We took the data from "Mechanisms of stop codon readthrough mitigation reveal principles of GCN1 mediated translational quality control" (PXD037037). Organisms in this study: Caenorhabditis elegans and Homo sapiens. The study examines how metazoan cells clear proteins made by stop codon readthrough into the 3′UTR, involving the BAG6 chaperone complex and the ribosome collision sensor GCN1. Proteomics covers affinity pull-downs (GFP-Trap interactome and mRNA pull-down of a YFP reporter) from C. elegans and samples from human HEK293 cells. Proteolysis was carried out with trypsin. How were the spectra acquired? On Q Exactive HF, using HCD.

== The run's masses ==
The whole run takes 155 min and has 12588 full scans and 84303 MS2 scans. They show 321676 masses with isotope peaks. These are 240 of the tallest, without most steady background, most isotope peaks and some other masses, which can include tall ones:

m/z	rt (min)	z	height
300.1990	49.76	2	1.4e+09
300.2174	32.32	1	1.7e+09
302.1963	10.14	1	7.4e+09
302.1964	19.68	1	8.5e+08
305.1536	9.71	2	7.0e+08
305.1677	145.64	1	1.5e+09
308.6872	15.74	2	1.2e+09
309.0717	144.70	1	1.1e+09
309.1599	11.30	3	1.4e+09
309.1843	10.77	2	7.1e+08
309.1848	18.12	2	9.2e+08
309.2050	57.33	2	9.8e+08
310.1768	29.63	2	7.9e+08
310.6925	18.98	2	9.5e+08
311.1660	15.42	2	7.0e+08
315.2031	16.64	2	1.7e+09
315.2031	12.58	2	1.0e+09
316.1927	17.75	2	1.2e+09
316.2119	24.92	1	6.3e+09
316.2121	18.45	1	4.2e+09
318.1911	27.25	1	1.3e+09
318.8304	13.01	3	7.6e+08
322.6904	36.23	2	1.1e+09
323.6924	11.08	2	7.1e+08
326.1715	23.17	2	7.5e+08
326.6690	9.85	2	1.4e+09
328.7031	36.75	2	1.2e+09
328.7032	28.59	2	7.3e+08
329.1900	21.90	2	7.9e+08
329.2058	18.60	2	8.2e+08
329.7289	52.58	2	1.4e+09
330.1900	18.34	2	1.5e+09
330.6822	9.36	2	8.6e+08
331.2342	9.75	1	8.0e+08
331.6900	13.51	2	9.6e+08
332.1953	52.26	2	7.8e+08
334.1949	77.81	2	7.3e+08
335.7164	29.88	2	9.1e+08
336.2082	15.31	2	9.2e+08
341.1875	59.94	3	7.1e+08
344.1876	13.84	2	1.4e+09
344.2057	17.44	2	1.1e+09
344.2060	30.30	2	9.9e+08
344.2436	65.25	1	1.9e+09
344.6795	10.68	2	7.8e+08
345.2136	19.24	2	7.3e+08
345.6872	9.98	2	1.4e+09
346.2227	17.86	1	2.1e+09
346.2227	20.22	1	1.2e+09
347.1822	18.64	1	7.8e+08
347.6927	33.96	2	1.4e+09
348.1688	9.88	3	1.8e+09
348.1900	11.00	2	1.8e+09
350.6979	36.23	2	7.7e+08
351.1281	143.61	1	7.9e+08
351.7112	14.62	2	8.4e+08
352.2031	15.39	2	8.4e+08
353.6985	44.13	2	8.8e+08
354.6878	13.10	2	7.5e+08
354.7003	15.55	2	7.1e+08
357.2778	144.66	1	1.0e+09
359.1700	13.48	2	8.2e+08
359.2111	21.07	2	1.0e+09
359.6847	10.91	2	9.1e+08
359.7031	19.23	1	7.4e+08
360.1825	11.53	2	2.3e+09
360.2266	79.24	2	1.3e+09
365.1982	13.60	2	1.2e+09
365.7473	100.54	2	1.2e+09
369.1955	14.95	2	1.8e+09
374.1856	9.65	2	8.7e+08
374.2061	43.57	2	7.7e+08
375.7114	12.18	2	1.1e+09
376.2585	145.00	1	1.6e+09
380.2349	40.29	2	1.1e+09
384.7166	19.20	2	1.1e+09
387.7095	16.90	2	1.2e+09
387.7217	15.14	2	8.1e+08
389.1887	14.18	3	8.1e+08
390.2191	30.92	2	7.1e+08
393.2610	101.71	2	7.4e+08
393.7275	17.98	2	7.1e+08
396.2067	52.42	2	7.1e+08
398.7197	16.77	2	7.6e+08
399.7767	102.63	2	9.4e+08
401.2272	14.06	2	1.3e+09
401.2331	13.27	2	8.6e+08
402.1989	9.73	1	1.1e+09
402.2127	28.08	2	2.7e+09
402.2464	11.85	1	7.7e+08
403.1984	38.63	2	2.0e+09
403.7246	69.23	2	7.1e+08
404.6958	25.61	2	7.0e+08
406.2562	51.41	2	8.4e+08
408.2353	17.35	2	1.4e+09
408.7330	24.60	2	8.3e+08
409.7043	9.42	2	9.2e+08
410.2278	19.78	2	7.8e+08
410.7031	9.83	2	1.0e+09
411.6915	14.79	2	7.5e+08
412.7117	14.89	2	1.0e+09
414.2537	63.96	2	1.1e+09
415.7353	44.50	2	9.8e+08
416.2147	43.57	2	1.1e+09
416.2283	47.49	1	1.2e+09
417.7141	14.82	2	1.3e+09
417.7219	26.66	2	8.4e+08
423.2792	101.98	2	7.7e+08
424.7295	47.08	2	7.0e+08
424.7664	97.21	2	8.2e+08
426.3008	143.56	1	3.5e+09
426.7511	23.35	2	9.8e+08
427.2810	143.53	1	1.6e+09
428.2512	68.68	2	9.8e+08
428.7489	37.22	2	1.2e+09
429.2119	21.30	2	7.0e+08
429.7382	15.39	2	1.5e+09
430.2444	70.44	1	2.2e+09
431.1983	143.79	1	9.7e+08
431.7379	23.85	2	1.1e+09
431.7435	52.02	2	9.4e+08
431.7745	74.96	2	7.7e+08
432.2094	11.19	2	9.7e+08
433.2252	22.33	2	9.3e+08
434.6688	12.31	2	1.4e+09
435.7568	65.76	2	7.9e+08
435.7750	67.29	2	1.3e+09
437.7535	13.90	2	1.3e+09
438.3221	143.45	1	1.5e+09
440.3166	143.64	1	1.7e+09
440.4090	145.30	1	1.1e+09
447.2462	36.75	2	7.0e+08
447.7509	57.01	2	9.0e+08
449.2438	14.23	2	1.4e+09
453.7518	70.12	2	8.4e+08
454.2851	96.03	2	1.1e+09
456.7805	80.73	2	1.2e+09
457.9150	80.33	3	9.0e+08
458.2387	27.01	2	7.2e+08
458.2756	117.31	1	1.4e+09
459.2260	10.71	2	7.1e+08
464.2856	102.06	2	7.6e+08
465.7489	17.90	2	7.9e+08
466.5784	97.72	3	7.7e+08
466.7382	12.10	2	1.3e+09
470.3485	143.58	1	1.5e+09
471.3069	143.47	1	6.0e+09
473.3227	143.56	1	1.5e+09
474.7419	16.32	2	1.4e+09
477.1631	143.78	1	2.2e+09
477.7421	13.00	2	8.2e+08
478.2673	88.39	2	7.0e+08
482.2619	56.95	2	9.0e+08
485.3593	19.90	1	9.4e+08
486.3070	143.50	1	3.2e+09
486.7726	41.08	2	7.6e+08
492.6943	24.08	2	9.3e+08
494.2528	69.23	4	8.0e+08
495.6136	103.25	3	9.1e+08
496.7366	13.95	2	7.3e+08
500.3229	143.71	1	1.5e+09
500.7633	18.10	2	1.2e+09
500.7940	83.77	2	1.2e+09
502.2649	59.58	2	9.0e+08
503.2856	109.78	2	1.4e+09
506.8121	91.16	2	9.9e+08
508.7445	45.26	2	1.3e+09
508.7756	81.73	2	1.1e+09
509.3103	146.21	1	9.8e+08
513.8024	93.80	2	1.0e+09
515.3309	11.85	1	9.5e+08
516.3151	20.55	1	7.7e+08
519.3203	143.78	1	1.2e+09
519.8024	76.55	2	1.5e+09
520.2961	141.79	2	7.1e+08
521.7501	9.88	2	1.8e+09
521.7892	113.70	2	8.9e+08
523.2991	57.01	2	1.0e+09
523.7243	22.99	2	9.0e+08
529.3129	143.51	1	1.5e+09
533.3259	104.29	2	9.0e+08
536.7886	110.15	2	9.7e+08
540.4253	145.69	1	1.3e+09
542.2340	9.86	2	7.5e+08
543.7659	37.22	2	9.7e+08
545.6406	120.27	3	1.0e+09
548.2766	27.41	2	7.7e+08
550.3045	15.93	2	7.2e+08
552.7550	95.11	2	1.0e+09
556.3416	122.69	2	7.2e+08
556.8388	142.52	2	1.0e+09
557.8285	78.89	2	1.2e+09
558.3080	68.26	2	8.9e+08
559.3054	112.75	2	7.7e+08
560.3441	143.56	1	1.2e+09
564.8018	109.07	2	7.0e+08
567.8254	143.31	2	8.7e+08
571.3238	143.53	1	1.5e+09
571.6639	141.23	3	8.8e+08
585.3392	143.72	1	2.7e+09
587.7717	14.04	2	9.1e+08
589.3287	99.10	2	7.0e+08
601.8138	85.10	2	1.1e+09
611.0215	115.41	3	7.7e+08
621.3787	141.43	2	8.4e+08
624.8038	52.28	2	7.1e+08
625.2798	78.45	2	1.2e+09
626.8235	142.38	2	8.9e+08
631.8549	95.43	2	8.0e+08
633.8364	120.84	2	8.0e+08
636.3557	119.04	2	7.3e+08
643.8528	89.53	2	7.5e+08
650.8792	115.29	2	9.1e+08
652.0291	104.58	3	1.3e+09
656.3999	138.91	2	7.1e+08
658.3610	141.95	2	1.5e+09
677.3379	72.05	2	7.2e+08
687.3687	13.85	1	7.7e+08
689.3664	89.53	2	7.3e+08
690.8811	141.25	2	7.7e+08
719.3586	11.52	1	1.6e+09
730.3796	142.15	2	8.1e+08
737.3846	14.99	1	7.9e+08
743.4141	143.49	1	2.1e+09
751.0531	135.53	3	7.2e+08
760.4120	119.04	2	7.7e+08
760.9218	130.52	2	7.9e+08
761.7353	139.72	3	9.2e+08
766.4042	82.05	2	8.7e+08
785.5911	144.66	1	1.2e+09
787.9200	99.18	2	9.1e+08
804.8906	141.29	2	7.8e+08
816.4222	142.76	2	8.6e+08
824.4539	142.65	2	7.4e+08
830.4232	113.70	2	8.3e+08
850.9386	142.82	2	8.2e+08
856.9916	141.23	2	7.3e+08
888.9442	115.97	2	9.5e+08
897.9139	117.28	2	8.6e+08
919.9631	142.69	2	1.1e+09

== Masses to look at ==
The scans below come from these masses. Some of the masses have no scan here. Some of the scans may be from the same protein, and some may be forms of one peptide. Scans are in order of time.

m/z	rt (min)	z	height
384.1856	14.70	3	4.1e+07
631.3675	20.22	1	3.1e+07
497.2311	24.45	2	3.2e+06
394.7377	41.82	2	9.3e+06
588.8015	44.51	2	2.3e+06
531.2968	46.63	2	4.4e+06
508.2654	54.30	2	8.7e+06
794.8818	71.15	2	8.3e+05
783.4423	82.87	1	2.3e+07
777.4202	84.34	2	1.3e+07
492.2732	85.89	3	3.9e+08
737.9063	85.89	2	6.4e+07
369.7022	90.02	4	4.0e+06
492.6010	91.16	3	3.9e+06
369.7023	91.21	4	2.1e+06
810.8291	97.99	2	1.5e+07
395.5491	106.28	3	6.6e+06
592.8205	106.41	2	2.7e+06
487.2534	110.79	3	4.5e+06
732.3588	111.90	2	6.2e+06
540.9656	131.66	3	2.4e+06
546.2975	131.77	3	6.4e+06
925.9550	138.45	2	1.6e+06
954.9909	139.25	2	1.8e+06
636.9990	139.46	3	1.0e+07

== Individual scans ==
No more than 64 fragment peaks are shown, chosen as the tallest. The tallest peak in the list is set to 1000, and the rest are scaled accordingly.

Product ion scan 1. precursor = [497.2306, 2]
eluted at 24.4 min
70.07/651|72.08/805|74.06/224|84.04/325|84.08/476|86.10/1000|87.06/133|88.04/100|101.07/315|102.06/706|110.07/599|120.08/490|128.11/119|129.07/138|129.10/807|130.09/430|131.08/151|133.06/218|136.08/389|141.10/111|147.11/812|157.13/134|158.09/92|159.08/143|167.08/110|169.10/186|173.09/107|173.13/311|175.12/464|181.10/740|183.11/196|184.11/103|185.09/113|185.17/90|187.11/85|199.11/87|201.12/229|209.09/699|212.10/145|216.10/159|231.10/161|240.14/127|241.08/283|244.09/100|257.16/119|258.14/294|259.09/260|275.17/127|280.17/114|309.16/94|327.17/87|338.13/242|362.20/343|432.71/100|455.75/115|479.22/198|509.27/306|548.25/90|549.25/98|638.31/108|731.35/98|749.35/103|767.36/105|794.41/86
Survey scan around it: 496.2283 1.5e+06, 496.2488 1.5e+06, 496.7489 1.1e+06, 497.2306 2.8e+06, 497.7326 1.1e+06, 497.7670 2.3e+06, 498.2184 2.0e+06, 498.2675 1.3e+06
Identified fragments: y1 = 147.11, y2 = 275.17, y3 = 362.20, y4 = 509.27, y5 = 638.31, y6 = 767.36, y7++ = 432.71, y1-H2O = 129.10, y1-NH3 = 130.09, y2-H2O = 257.16, y2-NH3 = 258.14, y6-H2O = 749.35, b2-H2O = 209.09, b3-H2O = 338.13, a1 = 102.06, a2 = 199.11, imm P = 70.07, imm E-H2O = 84.04, imm K-NH3 = 84.08, imm Q = 101.07, imm F = 120.08
Proposed sequence: EPEEFSQK
Confidence in the match: very strong, 99%
From: Carboxylesterase type B domain-containing protein (cest-2.2, H9G2Y9)

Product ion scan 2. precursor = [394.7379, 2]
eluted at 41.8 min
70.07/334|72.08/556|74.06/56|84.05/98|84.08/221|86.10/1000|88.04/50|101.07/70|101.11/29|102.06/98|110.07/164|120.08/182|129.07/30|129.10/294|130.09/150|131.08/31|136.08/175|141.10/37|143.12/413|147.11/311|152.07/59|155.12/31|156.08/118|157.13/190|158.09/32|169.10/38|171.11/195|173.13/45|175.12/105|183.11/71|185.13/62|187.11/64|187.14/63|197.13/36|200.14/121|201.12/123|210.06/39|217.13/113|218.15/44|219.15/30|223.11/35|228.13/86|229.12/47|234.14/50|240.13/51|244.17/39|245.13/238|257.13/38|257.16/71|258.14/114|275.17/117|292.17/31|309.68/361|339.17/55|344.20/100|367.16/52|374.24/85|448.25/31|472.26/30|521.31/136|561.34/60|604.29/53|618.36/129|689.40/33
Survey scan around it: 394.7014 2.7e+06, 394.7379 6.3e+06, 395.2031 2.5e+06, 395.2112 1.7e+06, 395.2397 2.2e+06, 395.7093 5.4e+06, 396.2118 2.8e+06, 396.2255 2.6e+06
Identified fragments: y1 = 147.11, y2 = 275.17, y3 = 374.24, y4 = 521.31, y5 = 618.36, y5++ = 309.68, y6 = 689.40, b2 = 171.11, y1-H2O = 129.10, y1-NH3 = 130.09, y2-H2O = 257.16, y2-NH3 = 258.14, a2 = 143.12, int. PFV = 344.20, imm P = 70.07, imm V = 72.08, imm Q-NH3 = 84.05, imm K-NH3 = 84.08, imm Q = 101.07, imm K = 101.11, imm F = 120.08
Proposed sequence: VAPFVQK
Confidence in the match: very strong, 99%
From: TransThyretin-Related family domain (CELE_F17E9.3, O61523)

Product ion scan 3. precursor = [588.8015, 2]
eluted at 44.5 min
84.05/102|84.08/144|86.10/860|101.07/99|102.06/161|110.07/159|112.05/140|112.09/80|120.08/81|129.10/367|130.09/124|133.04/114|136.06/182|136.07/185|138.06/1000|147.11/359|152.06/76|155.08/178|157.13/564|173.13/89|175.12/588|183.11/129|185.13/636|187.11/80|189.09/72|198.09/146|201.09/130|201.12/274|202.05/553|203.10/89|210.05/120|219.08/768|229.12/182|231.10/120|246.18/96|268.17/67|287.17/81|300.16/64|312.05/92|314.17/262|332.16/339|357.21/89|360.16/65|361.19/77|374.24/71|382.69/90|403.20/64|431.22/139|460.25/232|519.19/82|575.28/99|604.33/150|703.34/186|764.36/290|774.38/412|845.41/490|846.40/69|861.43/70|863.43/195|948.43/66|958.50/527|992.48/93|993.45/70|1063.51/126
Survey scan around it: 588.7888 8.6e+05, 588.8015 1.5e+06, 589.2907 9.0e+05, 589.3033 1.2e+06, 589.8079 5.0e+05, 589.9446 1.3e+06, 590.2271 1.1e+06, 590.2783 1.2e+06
Identified fragments: y1 = 147.11, y2 = 246.18, y3 = 374.24, y5 = 604.33, y6 = 764.36, y6++ = 382.69, y7 = 863.43, y8 = 992.48, y9 = 1063.51, b2 = 185.13, b3 = 314.17, y1-H2O = 129.10, y1-NH3 = 130.09, y3-NH3 = 357.21, y7-H2O = 845.41, y7-NH3 = 846.40, a2 = 157.13, int. AEV = 300.16, int. C(cam)TEQ = 519.19, imm E-H2O = 84.05, imm K-NH3 = 84.08, imm L/I = 86.10, imm Q = 101.07, imm E = 102.06, imm C(cam) = 133.04
Proposed sequence: LAEVC(cam)TEQVK
Confidence in the match: very strong, 99%
From: CARMIL pleckstrin homology domain-containing protein (crml-1, Q21301)

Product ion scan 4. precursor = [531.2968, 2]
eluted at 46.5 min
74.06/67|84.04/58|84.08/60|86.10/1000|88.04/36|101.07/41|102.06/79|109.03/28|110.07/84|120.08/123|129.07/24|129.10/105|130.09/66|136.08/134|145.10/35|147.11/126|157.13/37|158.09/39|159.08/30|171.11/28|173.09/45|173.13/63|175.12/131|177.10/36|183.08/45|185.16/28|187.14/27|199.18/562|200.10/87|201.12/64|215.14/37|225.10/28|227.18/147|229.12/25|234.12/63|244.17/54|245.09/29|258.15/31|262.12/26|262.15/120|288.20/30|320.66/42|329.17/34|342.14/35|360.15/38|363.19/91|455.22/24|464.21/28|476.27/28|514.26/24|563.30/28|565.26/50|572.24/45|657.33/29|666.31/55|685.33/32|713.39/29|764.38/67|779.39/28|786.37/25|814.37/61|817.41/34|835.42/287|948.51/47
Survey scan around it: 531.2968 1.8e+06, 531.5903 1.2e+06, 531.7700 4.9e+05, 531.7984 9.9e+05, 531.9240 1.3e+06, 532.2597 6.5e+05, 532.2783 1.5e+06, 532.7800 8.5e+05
Identified fragments: y1 = 147.11, y3 = 363.19, y4 = 476.27, y5 = 563.30, y7 = 764.38, y8 = 835.42, y9 = 948.51, b2 = 227.18, y1-H2O = 129.10, y1-NH3 = 130.09, y8-H2O = 817.41, a2 = 199.18, int. AS = 159.08, int. SL-CO = 173.13, int. LT-CO = 187.14, int. SL = 201.12, int. LT = 215.14, int. ASNS = 360.15, imm T = 74.06, imm K-NH3 = 84.08, imm L/I = 86.10, imm D = 88.04
Proposed sequence: IIASNSLTDK
Confidence in the match: very strong, 99%
From: Lon protease homolog 2, peroxisomal (lonp-2, Q9XW87)
Likely interfering peptide: GDRDQLELTTSDSR, charge 3, m/z 531.59; its peaks: y1 = 175.12, y2 = 262.15, y4 = 464.21, y5 = 565.26, b5 = 572.24, y6 = 666.31, b6 = 685.33, y7 = 779.39, b7 = 814.37

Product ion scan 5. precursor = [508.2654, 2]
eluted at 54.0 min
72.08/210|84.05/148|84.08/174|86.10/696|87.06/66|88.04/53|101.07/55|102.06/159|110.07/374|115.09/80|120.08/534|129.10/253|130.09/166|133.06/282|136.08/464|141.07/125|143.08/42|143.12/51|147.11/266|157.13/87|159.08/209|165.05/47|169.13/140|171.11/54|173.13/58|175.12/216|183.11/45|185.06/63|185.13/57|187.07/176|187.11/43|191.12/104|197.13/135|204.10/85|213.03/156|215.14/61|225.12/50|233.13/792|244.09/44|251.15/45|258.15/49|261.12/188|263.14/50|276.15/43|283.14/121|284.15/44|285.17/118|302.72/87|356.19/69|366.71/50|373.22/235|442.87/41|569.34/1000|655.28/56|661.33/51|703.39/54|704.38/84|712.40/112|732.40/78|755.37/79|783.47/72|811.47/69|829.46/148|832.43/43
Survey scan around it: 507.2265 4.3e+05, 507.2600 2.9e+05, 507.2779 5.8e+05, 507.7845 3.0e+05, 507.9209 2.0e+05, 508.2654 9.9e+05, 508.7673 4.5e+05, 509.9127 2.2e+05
Identified fragments: y1 = 175.12, y3 = 373.22, y5 = 569.34, y5++ = 285.17, y6 = 732.40, y6++ = 366.71, y7 = 829.46, b2 = 187.07, y3-NH3 = 356.19, a2 = 159.08, imm V = 72.08, imm E-H2O = 84.05, imm E = 102.06, imm Y = 136.08
Proposed sequence: GEPYPVPTR
Confidence in the match: strong, 95%
From: long-chain-fatty-acid--CoA ligase (acs-17, Q18660)

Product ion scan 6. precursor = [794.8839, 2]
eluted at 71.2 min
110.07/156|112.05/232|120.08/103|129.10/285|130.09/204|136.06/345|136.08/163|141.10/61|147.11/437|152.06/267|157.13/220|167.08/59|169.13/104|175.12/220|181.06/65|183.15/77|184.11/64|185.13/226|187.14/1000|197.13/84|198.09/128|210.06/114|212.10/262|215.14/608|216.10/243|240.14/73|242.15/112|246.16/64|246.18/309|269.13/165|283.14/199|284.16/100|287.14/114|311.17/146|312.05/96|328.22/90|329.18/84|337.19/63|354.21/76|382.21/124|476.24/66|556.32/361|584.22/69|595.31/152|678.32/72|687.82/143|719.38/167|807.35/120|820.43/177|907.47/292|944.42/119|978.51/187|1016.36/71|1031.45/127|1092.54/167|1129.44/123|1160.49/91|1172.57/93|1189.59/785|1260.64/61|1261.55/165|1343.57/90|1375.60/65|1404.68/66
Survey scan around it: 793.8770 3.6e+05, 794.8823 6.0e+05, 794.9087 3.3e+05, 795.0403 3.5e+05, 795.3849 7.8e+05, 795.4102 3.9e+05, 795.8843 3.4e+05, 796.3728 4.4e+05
Identified fragments: y1 = 147.11, y2 = 246.18, y4 = 476.24, y6 = 678.32, y7 = 807.35, y8 = 944.42, y9 = 1031.45, y10 = 1160.49, y12++ = 687.82, b2 = 215.14, b3 = 328.22, b12 = 1343.57, y1-H2O = 129.10, y1-NH3 = 130.09, b2-H2O = 197.13, a2 = 187.14, imm H = 110.07
Proposed sequence: TILTESHEAMDDVK
Confidence in the match: very strong, 99%
From: Lon protease homolog 2, peroxisomal (lonp-2, Q9XW87)

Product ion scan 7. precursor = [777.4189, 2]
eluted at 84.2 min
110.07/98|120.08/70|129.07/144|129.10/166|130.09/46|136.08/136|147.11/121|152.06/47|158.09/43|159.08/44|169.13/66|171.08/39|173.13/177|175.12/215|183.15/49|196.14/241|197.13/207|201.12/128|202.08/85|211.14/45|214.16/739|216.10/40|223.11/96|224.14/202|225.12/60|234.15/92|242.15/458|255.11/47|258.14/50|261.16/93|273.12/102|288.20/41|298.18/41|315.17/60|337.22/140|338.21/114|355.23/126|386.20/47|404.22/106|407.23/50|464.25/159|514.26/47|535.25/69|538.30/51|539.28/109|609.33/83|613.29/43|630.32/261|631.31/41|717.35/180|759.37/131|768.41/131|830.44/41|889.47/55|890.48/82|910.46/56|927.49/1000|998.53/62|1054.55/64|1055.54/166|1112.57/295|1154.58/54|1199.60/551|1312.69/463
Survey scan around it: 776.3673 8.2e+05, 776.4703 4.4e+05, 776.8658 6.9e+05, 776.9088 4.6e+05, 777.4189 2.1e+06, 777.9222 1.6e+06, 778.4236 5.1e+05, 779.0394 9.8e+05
Identified fragments: y1 = 175.12, y3 = 404.22, y5 = 630.32, y6 = 717.35, y7 = 830.44, y8 = 927.49, y8++ = 464.25, y9 = 998.53, y10 = 1055.54, y11 = 1112.57, y12 = 1199.60, y13 = 1312.69, b2 = 242.15, b3 = 355.23, y1-NH3 = 158.09, y5-NH3 = 613.29, y8-NH3 = 910.46, b2-H2O = 224.14, b2-NH3 = 225.12, b3-H2O = 337.22, b3-NH3 = 338.21, b6-H2O = 538.30, b6-NH3 = 539.28, b7-H2O = 609.33, a2 = 214.16, prec-H2O++ = 768.41, int. GA = 129.07, int. LS-CO = 173.13, int. PL-CO = 183.15, int. LS = 201.12, int. SGG = 202.08, int. PL = 211.14, int. LSG = 258.14, int. SGGA = 273.12, int. PLS = 298.18, int. LSGG = 315.17
Proposed sequence: QILSGGAPLSPETQR
Confidence in the match: very strong, 99%
From: long-chain-fatty-acid--CoA ligase (acs-17, Q18660)

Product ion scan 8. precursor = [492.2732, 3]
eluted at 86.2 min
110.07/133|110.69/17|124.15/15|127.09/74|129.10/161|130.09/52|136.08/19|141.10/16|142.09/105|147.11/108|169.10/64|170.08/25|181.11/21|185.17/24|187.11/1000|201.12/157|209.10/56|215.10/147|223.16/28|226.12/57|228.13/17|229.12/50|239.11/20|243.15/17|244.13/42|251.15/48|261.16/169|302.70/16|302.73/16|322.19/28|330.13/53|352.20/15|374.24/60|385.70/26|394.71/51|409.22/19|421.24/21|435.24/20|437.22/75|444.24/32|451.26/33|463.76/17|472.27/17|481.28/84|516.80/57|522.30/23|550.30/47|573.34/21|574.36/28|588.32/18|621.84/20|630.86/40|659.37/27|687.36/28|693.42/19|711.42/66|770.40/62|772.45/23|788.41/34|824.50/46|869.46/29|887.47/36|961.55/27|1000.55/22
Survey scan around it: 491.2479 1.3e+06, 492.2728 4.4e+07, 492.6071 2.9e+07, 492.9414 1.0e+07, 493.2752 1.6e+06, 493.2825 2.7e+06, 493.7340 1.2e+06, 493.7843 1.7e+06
Identified fragments: y1 = 147.11, y2 = 261.16, y3 = 374.24, y5 = 574.36, y6 = 711.42, y7 = 824.50, y8 = 961.55, y8++ = 481.28, y9++ = 516.80, y10++ = 573.34, y11++ = 630.86, b2 = 215.10, b3 = 330.13, y1-H2O = 129.10, y1-NH3 = 130.09, y2-H2O = 243.15, y2-NH3 = 244.13, a2 = 187.11, int. AH-CO = 181.11, int. TV = 201.12, int. AH = 209.10, int. HI-CO = 223.16, int. IN = 228.13, int. DL = 229.12, int. HT = 239.11, int. HI = 251.15, int. LAH = 322.19, int. IHT = 352.20, int. DLAH = 437.22, int. IHTV = 451.26, imm H = 110.07
Proposed sequence: DVDLAHIHTVINK
Confidence in the match: very strong, 99%
From: Stress-induced protein 1 (sip-1, Q20363)

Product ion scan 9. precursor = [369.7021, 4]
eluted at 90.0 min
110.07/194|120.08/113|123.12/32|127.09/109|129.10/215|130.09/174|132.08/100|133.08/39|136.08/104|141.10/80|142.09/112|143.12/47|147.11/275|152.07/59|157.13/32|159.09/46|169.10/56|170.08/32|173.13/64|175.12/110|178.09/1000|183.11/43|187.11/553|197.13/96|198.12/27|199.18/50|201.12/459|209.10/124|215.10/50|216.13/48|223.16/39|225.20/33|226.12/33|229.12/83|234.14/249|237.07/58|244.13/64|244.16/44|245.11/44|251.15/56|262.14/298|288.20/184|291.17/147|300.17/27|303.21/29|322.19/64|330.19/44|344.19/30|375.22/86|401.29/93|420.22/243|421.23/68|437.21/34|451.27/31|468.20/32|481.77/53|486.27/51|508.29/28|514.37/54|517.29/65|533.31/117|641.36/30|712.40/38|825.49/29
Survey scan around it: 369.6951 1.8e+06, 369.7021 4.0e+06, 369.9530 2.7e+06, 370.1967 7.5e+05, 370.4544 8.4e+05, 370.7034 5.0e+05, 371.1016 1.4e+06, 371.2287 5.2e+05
Relative to scan 8, this peptide measures about 0.98 Da heavier. Recurring here: that scan's b2 and y1. Moved by the same mass, divided by the ion's charge: that scan's y2 to 262.14, y3 to 375.22, y6 to 712.40, y7 to 825.49, y8++ to 481.77.
Identified fragments: y1 = 147.11, y2 = 262.14, y3 = 375.22, y6 = 712.40, y7 = 825.49, y8++ = 481.77, y9++ = 517.29, y11+++ = 421.23, b2 = 215.10, y1-H2O = 129.10, y1-NH3 = 130.09, y2-H2O = 244.13, y2-NH3 = 245.11, y9-H2O++ = 508.29, a2 = 187.11, int. LAH = 322.19, int. DLAH = 437.21, int. IHTV = 451.27, imm H = 110.07
Proposed sequence: DVDLAHIHTVIN(deam)K
Confidence in the match: very strong, 99%
From: Stress-induced protein 1 (sip-1, Q20363)

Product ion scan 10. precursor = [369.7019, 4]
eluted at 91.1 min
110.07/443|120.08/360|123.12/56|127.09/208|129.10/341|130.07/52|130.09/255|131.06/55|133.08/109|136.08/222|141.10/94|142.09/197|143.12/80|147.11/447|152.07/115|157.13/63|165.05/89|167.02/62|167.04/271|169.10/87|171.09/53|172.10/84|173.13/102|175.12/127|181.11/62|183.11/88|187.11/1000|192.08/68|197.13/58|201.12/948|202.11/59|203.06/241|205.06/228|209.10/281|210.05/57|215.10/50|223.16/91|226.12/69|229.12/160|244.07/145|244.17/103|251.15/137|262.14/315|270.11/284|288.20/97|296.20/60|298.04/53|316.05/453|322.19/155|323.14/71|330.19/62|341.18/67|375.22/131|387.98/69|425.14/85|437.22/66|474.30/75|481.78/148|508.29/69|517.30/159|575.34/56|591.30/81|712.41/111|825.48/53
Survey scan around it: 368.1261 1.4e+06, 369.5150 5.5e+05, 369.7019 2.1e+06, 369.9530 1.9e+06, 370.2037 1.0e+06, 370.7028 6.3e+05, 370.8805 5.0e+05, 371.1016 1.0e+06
Same precursor as scan 9. Recurring here: scan 9's b2, y1, y2, y3, y6, y7, y8++ and y9++.
Identified fragments: y1 = 147.11, y2 = 262.14, y3 = 375.22, y4 = 474.30, y5 = 575.34, y6 = 712.41, y7 = 825.48, y8++ = 481.78, y9++ = 517.30, b2 = 215.10, y1-H2O = 129.10, y1-NH3 = 130.09, y9-H2O++ = 508.29, a2 = 187.11, int. LAH = 322.19, int. DLAH = 437.22, imm H = 110.07
Proposed sequence: DVDLAHIHTVIN(deam)K
Confidence in the match: very strong, 99%
From: Stress-induced protein 1 (sip-1, Q20363)

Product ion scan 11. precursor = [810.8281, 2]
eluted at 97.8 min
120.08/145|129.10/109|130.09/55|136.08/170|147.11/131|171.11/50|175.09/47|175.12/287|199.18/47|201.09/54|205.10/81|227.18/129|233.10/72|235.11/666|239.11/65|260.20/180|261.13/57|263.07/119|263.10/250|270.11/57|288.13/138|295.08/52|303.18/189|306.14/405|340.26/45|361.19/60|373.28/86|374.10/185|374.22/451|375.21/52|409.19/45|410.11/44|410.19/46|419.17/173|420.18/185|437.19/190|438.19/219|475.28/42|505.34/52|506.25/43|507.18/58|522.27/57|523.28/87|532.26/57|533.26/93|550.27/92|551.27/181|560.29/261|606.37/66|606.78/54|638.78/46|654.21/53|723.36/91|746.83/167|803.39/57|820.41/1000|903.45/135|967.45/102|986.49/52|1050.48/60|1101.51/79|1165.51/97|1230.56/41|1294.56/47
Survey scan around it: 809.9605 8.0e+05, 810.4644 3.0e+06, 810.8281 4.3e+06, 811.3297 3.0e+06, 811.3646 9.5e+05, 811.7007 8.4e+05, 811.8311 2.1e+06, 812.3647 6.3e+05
Identified fragments: y1 = 175.12, y2 = 303.18, y3 = 374.22, y4 = 560.29, y5 = 723.36, y6 = 820.41, y7 = 967.45, b2 = 263.10, b4 = 507.18, b5 = 654.21, y6-NH3 = 803.39, y7-CH4SO = 903.45, y8-CH4SO = 1050.48, y9-CH4SO = 1165.51, y10-CH4SO = 1294.56, a2 = 235.11, int. PY = 261.13, int. DM(ox) = 263.07, int. M(ox)M(ox) = 295.08, int. DM(ox)M(ox) = 410.11, imm F = 120.08, imm Y = 136.08
Proposed sequence: DFEDM(ox)M(ox)PYWAQR
Confidence in the match: very strong, 99%
From: Stress-induced protein 1 (sip-1, Q20363)

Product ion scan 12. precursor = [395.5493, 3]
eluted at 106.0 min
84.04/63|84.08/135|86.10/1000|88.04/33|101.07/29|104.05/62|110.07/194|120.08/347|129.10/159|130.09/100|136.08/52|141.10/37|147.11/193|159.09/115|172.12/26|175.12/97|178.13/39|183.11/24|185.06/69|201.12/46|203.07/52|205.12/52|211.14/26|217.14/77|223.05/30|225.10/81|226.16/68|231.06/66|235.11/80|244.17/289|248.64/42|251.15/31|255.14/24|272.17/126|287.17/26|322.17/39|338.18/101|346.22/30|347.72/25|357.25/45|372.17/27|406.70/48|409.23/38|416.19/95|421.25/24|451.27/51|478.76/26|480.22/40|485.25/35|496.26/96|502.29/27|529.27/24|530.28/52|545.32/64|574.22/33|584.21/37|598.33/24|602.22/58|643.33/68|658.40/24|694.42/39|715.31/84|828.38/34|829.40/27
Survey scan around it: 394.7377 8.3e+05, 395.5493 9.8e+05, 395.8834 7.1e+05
Identified fragments: y1 = 147.11, y2 = 244.17, y3 = 357.25, y6 = 694.42, y6++ = 347.72, y7++ = 421.25, y8++ = 478.76, b6 = 715.31, b7 = 828.38, y1-H2O = 129.10, y1-NH3 = 130.09, y2-H2O = 226.16, a2 = 201.12, int. DD-CO = 203.07, int. LP = 211.14, int. SH = 225.10, int. DD = 231.06, int. FS = 235.11, int. HL = 251.15, int. SHL = 338.18, int. FSH = 372.17, int. SHLL = 451.27, int. FSHL = 485.25, imm K-NH3 = 84.08, imm L/I = 86.10, imm D = 88.04, imm H = 110.07, imm F = 120.08
Proposed sequence: IDDFSHLLPK
Confidence in the match: very strong, 99%
From: CARMIL pleckstrin homology domain-containing protein (crml-1, Q21301)

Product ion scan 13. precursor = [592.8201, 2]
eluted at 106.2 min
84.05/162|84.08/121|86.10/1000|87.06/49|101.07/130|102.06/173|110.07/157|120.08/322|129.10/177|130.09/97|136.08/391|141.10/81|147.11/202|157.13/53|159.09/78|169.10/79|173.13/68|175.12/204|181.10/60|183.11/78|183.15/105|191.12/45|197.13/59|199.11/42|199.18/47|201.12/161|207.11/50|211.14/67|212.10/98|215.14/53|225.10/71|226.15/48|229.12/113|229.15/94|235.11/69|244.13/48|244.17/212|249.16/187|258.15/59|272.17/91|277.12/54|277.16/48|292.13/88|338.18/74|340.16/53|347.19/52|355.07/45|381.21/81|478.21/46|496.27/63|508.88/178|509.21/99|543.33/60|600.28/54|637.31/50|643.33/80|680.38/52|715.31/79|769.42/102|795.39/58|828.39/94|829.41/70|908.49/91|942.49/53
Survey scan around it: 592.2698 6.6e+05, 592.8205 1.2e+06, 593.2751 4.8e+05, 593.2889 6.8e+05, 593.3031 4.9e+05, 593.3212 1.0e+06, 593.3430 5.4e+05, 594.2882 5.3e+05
Same neutral mass as scan 12, in a different charge state and at about the same time. The peaks in common include that scan's b6, b7, y1 and y2.
Identified fragments: y1 = 147.11, y2 = 244.17, b2 = 229.12, b6 = 715.31, b7 = 828.39, y1-H2O = 129.10, y1-NH3 = 130.09, y2-H2O = 226.15, a2 = 201.12, int. SHL = 338.18, imm K-NH3 = 84.08, imm L/I = 86.10, imm H = 110.07, imm F = 120.08
Proposed sequence: IDDFSHLLPK
Confidence in the match: very strong, 98%
From: CARMIL pleckstrin homology domain-containing protein (crml-1, Q21301)

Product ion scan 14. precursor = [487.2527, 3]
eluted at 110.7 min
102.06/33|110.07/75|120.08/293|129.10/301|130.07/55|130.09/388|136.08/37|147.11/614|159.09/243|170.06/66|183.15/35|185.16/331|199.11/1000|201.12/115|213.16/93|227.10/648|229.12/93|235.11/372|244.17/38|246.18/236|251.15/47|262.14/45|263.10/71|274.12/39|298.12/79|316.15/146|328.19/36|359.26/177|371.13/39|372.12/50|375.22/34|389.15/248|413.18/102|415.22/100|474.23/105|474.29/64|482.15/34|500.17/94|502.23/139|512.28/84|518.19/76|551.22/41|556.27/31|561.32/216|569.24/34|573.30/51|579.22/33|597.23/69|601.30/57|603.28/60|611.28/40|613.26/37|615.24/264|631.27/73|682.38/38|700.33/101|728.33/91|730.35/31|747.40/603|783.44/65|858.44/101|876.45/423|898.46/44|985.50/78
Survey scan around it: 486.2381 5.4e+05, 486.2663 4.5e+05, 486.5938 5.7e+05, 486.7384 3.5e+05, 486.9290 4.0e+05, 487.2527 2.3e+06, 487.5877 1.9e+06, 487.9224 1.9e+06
Identified fragments: y1 = 147.11, y2 = 262.14, y3 = 375.22, y4 = 512.28, y7 = 783.44, y8 = 898.46, y9 = 985.50, b2 = 213.16, b3 = 328.19, y1-H2O = 129.10, y1-NH3 = 130.09, a2 = 185.16, imm H = 110.07, imm F = 120.08
Proposed sequence: VLDFSDTGIHLDK
Confidence in the match: very strong, 99%
From: CARMIL pleckstrin homology domain-containing protein (crml-1, Q21301)

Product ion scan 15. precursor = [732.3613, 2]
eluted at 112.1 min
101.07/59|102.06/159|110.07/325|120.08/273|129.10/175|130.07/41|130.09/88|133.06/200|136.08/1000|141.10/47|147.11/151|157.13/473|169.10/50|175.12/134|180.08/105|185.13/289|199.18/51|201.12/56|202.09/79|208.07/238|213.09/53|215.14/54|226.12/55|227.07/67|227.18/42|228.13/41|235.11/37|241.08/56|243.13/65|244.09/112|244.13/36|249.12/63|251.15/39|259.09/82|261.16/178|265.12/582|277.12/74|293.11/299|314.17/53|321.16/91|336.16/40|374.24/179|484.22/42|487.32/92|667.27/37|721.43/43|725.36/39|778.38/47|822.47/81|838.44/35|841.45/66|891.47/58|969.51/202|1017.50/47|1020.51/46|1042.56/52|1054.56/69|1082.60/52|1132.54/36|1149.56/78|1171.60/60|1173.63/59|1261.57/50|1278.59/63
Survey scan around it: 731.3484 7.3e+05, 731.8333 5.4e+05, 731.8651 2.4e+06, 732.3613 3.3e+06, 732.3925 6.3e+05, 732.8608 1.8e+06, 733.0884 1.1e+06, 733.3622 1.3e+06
Identified fragments: y1 = 147.11, y2 = 261.16, y3 = 374.24, y4 = 487.32, y6 = 721.43, y7 = 822.47, y9 = 1042.56, y10 = 1171.60, b2 = 293.11, y1-H2O = 129.10, y1-NH3 = 130.09, y2-NH3 = 244.13, a2 = 265.12, int. IL-CO = 199.18, int. IL = 227.18, int. LN = 228.13, int. SF = 235.11, int. EE-H2O = 241.08, int. EE = 259.09, int. TSF = 336.16, imm E = 102.06, imm F = 120.08, imm Y = 136.08
Proposed sequence: YEEGYTSFILNK
Confidence in the match: very strong, 99%
From: long-chain-fatty-acid--CoA ligase (acs-17, Q18660)

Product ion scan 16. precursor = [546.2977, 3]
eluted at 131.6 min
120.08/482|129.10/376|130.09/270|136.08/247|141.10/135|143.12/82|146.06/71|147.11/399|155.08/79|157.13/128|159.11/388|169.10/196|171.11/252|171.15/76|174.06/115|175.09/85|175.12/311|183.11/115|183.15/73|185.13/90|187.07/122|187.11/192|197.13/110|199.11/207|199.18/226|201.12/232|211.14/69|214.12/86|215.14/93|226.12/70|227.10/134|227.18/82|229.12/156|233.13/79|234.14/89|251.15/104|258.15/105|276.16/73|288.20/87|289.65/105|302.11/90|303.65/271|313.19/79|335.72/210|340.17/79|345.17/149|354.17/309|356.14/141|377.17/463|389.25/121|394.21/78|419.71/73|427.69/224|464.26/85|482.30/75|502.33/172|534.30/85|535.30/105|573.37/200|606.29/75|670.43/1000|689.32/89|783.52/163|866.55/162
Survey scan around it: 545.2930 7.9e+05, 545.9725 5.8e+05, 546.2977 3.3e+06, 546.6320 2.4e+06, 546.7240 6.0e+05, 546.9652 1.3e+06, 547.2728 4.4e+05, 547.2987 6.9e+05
Identified fragments: y1 = 175.12, y2 = 288.20, y3 = 389.25, y4 = 502.33, y5 = 573.37, y6 = 670.43, y6++ = 335.72, y7 = 783.52, y9++ = 534.30, b2 = 199.11, b6++ = 354.17, b7++ = 427.69, y8-CH4SO = 866.55, b6-H2O = 689.32, b6-H2O++ = 345.17, a2 = 171.11, int. PEE = 356.14, int. PEELH = 606.29
Proposed sequence: TPEELHM(ox)LPAITLR
Confidence in the match: very strong, 99%
From: Transmembrane protein (tag-280, Q9U3J2)

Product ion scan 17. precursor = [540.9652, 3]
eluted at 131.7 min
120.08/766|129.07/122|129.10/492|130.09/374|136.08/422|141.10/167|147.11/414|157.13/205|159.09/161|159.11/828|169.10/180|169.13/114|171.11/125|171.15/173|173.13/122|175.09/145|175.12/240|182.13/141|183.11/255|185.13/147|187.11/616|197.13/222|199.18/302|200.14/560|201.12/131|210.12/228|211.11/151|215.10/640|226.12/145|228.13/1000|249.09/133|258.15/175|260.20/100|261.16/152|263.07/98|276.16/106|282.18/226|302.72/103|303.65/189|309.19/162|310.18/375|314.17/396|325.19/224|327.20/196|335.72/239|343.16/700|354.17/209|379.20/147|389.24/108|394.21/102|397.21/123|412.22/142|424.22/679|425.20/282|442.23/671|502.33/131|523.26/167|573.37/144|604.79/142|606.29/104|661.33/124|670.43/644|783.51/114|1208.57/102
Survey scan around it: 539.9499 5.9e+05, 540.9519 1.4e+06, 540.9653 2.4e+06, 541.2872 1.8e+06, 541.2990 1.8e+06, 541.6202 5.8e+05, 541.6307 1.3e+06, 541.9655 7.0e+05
Compared with scan 16, the neutral mass is about 16.00 Da lighter. Recurring here: scan 16's b6++, y1, y3, y4, y5, y6, y6++ and y7.
Identified fragments: y1 = 175.12, y3 = 389.24, y4 = 502.33, y5 = 573.37, y6 = 670.43, y6++ = 335.72, y7 = 783.51, b6++ = 354.17, y6-NH3++ = 327.20, a2 = 171.11
Proposed sequence: TPEELHMLPAITLR
Confidence in the match: strong, 90%
From: Transmembrane protein (tag-280, Q9U3J2)

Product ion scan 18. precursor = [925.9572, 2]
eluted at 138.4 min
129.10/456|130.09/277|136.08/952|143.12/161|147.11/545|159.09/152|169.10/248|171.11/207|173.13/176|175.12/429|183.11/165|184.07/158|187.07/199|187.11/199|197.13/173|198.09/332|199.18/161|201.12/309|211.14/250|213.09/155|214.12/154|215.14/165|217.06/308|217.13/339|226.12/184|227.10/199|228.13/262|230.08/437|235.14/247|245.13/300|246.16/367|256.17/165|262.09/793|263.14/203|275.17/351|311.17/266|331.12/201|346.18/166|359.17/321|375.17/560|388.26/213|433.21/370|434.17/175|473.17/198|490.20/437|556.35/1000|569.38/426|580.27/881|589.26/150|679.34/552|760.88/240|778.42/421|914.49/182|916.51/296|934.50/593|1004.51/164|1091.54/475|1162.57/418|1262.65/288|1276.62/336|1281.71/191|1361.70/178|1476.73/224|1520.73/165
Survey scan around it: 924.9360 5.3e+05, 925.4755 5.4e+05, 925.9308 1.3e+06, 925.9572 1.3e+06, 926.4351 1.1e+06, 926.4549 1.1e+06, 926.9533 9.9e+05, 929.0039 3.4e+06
Identified fragments: nothing assigned
Proposed sequence: unassigned

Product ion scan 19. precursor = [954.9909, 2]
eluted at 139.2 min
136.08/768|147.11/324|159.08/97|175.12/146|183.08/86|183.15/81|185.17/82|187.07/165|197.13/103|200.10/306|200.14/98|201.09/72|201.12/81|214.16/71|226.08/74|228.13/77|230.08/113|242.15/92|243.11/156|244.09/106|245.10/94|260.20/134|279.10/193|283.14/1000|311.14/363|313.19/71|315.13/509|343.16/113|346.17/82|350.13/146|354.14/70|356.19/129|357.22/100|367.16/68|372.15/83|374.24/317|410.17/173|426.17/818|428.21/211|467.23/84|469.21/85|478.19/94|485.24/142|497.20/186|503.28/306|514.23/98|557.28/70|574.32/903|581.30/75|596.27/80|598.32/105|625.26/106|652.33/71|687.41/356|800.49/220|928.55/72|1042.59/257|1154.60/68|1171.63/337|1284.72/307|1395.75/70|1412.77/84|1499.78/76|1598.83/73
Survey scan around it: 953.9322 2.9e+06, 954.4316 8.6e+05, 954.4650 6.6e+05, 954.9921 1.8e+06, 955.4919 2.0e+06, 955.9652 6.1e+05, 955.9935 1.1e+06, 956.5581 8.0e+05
Identified fragments: y1 = 147.11, y2 = 260.20, y3 = 374.24, y4 = 503.28, y5 = 574.32, y6 = 687.41, y7 = 800.49, y8 = 928.55, y9 = 1042.59, y10 = 1171.63, y11 = 1284.72, y12 = 1412.77, y14 = 1598.83, b2 = 311.14, b3 = 426.17, b4 = 497.20, b5 = 625.26, y3-NH3 = 357.22, y5-NH3 = 557.28, y10-NH3 = 1154.60, y12-NH3 = 1395.75, a2 = 283.14, a4 = 469.21, int. DA-CO = 159.08, int. AE-H2O = 183.08, int. DA = 187.07, int. AQ = 200.10, int. NL-CO = 200.14, int. AE = 201.09, int. QL-CO = 214.16, int. EN-H2O = 226.08, int. NL = 228.13, int. QL = 242.15, int. NQ = 243.11, int. EN = 244.09, int. YD = 279.10, int. AQL = 313.19, int. DAQ = 315.13, int. YDA = 350.13, int. ENQ-H2O = 354.14, int. NQL = 356.19, int. ENQ = 372.15, int. DAQL = 428.21, int. YDAQ = 478.19, int. QLEN = 485.24, imm Y = 136.08
Proposed sequence: FYDAQLENQLIAENLK
Confidence in the match: very strong, 99%
From: Transmembrane protein (tag-280, Q9U3J2)

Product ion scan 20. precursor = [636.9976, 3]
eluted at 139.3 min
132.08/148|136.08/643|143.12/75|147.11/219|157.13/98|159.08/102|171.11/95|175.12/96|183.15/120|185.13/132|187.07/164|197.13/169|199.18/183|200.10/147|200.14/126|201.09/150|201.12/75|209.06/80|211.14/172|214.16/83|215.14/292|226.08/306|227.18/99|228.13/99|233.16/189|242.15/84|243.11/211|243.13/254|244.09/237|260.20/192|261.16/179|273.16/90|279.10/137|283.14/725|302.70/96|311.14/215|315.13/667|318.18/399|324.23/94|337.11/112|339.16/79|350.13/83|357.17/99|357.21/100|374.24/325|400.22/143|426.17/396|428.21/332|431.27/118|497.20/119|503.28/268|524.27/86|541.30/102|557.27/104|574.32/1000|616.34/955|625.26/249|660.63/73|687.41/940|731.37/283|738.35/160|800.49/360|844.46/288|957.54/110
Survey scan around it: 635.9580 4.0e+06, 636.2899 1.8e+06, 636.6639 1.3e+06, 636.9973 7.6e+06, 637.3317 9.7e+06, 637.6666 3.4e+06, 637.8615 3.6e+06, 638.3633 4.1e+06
Same neutral mass as scan 19, at another charge and at about the same time. Recurring here: that scan's b5, y1, y2, y3, y4, y5, y6 and y7.
Identified fragments: y1 = 147.11, y2 = 260.20, y3 = 374.24, y4 = 503.28, y5 = 574.32, y6 = 687.41, y7 = 800.49, b2 = 311.14, b3 = 426.17, b4 = 497.20, b5 = 625.26, b6 = 738.35, y3-NH3 = 357.21, a2 = 283.14, int. IA-CO = 157.13, int. DA-CO = 159.08, int. IA = 185.13, int. DA = 187.07, int. LI-CO = 199.18, int. AQ = 200.10, int. NL-CO = 200.14, int. AE = 201.09, int. QL-CO = 214.16, int. LE-CO = 215.14, int. EN-H2O = 226.08, int. LI = 227.18, int. NL = 228.13, int. QL = 242.15, int. NQ = 243.11, int. LE = 243.13, int. EN = 244.09, int. YD = 279.10, int. DAQ = 315.13, int. YDA = 350.13, int. DAQL = 428.21, imm Y = 136.08
Proposed sequence: FYDAQLENQLIAENLK
Confidence in the match: very strong, 99%
From: Transmembrane protein (tag-280, Q9U3J2)
Likely interfering peptide: GLFLIDPSGTVR, charge 2, m/z 637.86; its peaks: b2 = 171.11, y1 = 175.12, b3 = 318.18, b4 = 431.27, y6 = 616.34, y7 = 731.37, y8 = 844.46, y9 = 957.54

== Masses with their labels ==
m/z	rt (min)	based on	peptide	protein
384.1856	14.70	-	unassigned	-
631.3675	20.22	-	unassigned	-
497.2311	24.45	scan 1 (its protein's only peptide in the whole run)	EPEEFSQK	cest-2.2 (rests on one peptide)
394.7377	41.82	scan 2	VAPFVQK	TransThyretin-Related family domain (O61523)
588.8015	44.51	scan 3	LAEVC(cam)TEQVK	crml-1
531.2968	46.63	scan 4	IIASNSLTDK	lonp-2
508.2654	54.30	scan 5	GEPYPVPTR	acs-17
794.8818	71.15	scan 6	TILTESHEAMDDVK	lonp-2
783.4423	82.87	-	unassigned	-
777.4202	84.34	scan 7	QILSGGAPLSPETQR	acs-17
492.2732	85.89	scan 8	DVDLAHIHTVINK	sip-1
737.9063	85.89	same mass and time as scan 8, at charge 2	DVDLAHIHTVINK	sip-1
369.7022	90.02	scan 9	DVDLAHIHTVIN(deam)K	sip-1
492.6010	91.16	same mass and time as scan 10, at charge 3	DVDLAHIHTVIN(deam)K	sip-1
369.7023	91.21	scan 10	DVDLAHIHTVIN(deam)K	sip-1
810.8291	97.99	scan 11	DFEDM(ox)M(ox)PYWAQR	sip-1
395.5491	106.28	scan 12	IDDFSHLLPK	crml-1
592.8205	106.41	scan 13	IDDFSHLLPK	crml-1
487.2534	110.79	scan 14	VLDFSDTGIHLDK	crml-1
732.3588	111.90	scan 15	YEEGYTSFILNK	acs-17
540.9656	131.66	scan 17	TPEELHMLPAITLR	tag-280
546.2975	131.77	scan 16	TPEELHM(ox)LPAITLR	tag-280
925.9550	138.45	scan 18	unassigned	-
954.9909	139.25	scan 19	FYDAQLENQLIAENLK	tag-280
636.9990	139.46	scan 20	FYDAQLENQLIAENLK	tag-280

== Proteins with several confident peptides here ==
- Scans 3, 12, 13 and 14: 3 peptides of CARMIL pleckstrin homology domain-containing protein (crml-1, Q21301). These scans cover residues 200-209, 376-388 and 768-777 of its 1056 residues.
- Scans 4 and 6: 2 peptides of Lon protease homolog 2, peroxisomal (lonp-2, Q9XW87). These scans cover residues 132-141 and 298-311 of its 773 residues.
- Scans 5, 7 and 15: 3 peptides of long-chain-fatty-acid--CoA ligase (acs-17, Q18660). These scans cover residues 270-278, 422-433 and 449-463 of its 718 residues.
- Scans 8, 9, 10 and 11: 2 peptides of Stress-induced protein 1 (sip-1, Q20363). These scans cover residues 17-28 and 104-116 of its 159 residues.
- Scans 16, 17, 19 and 20: 2 peptides of Transmembrane protein (tag-280, Q9U3J2). These scans cover residues 20-35 and 113-126 of its 137 residues.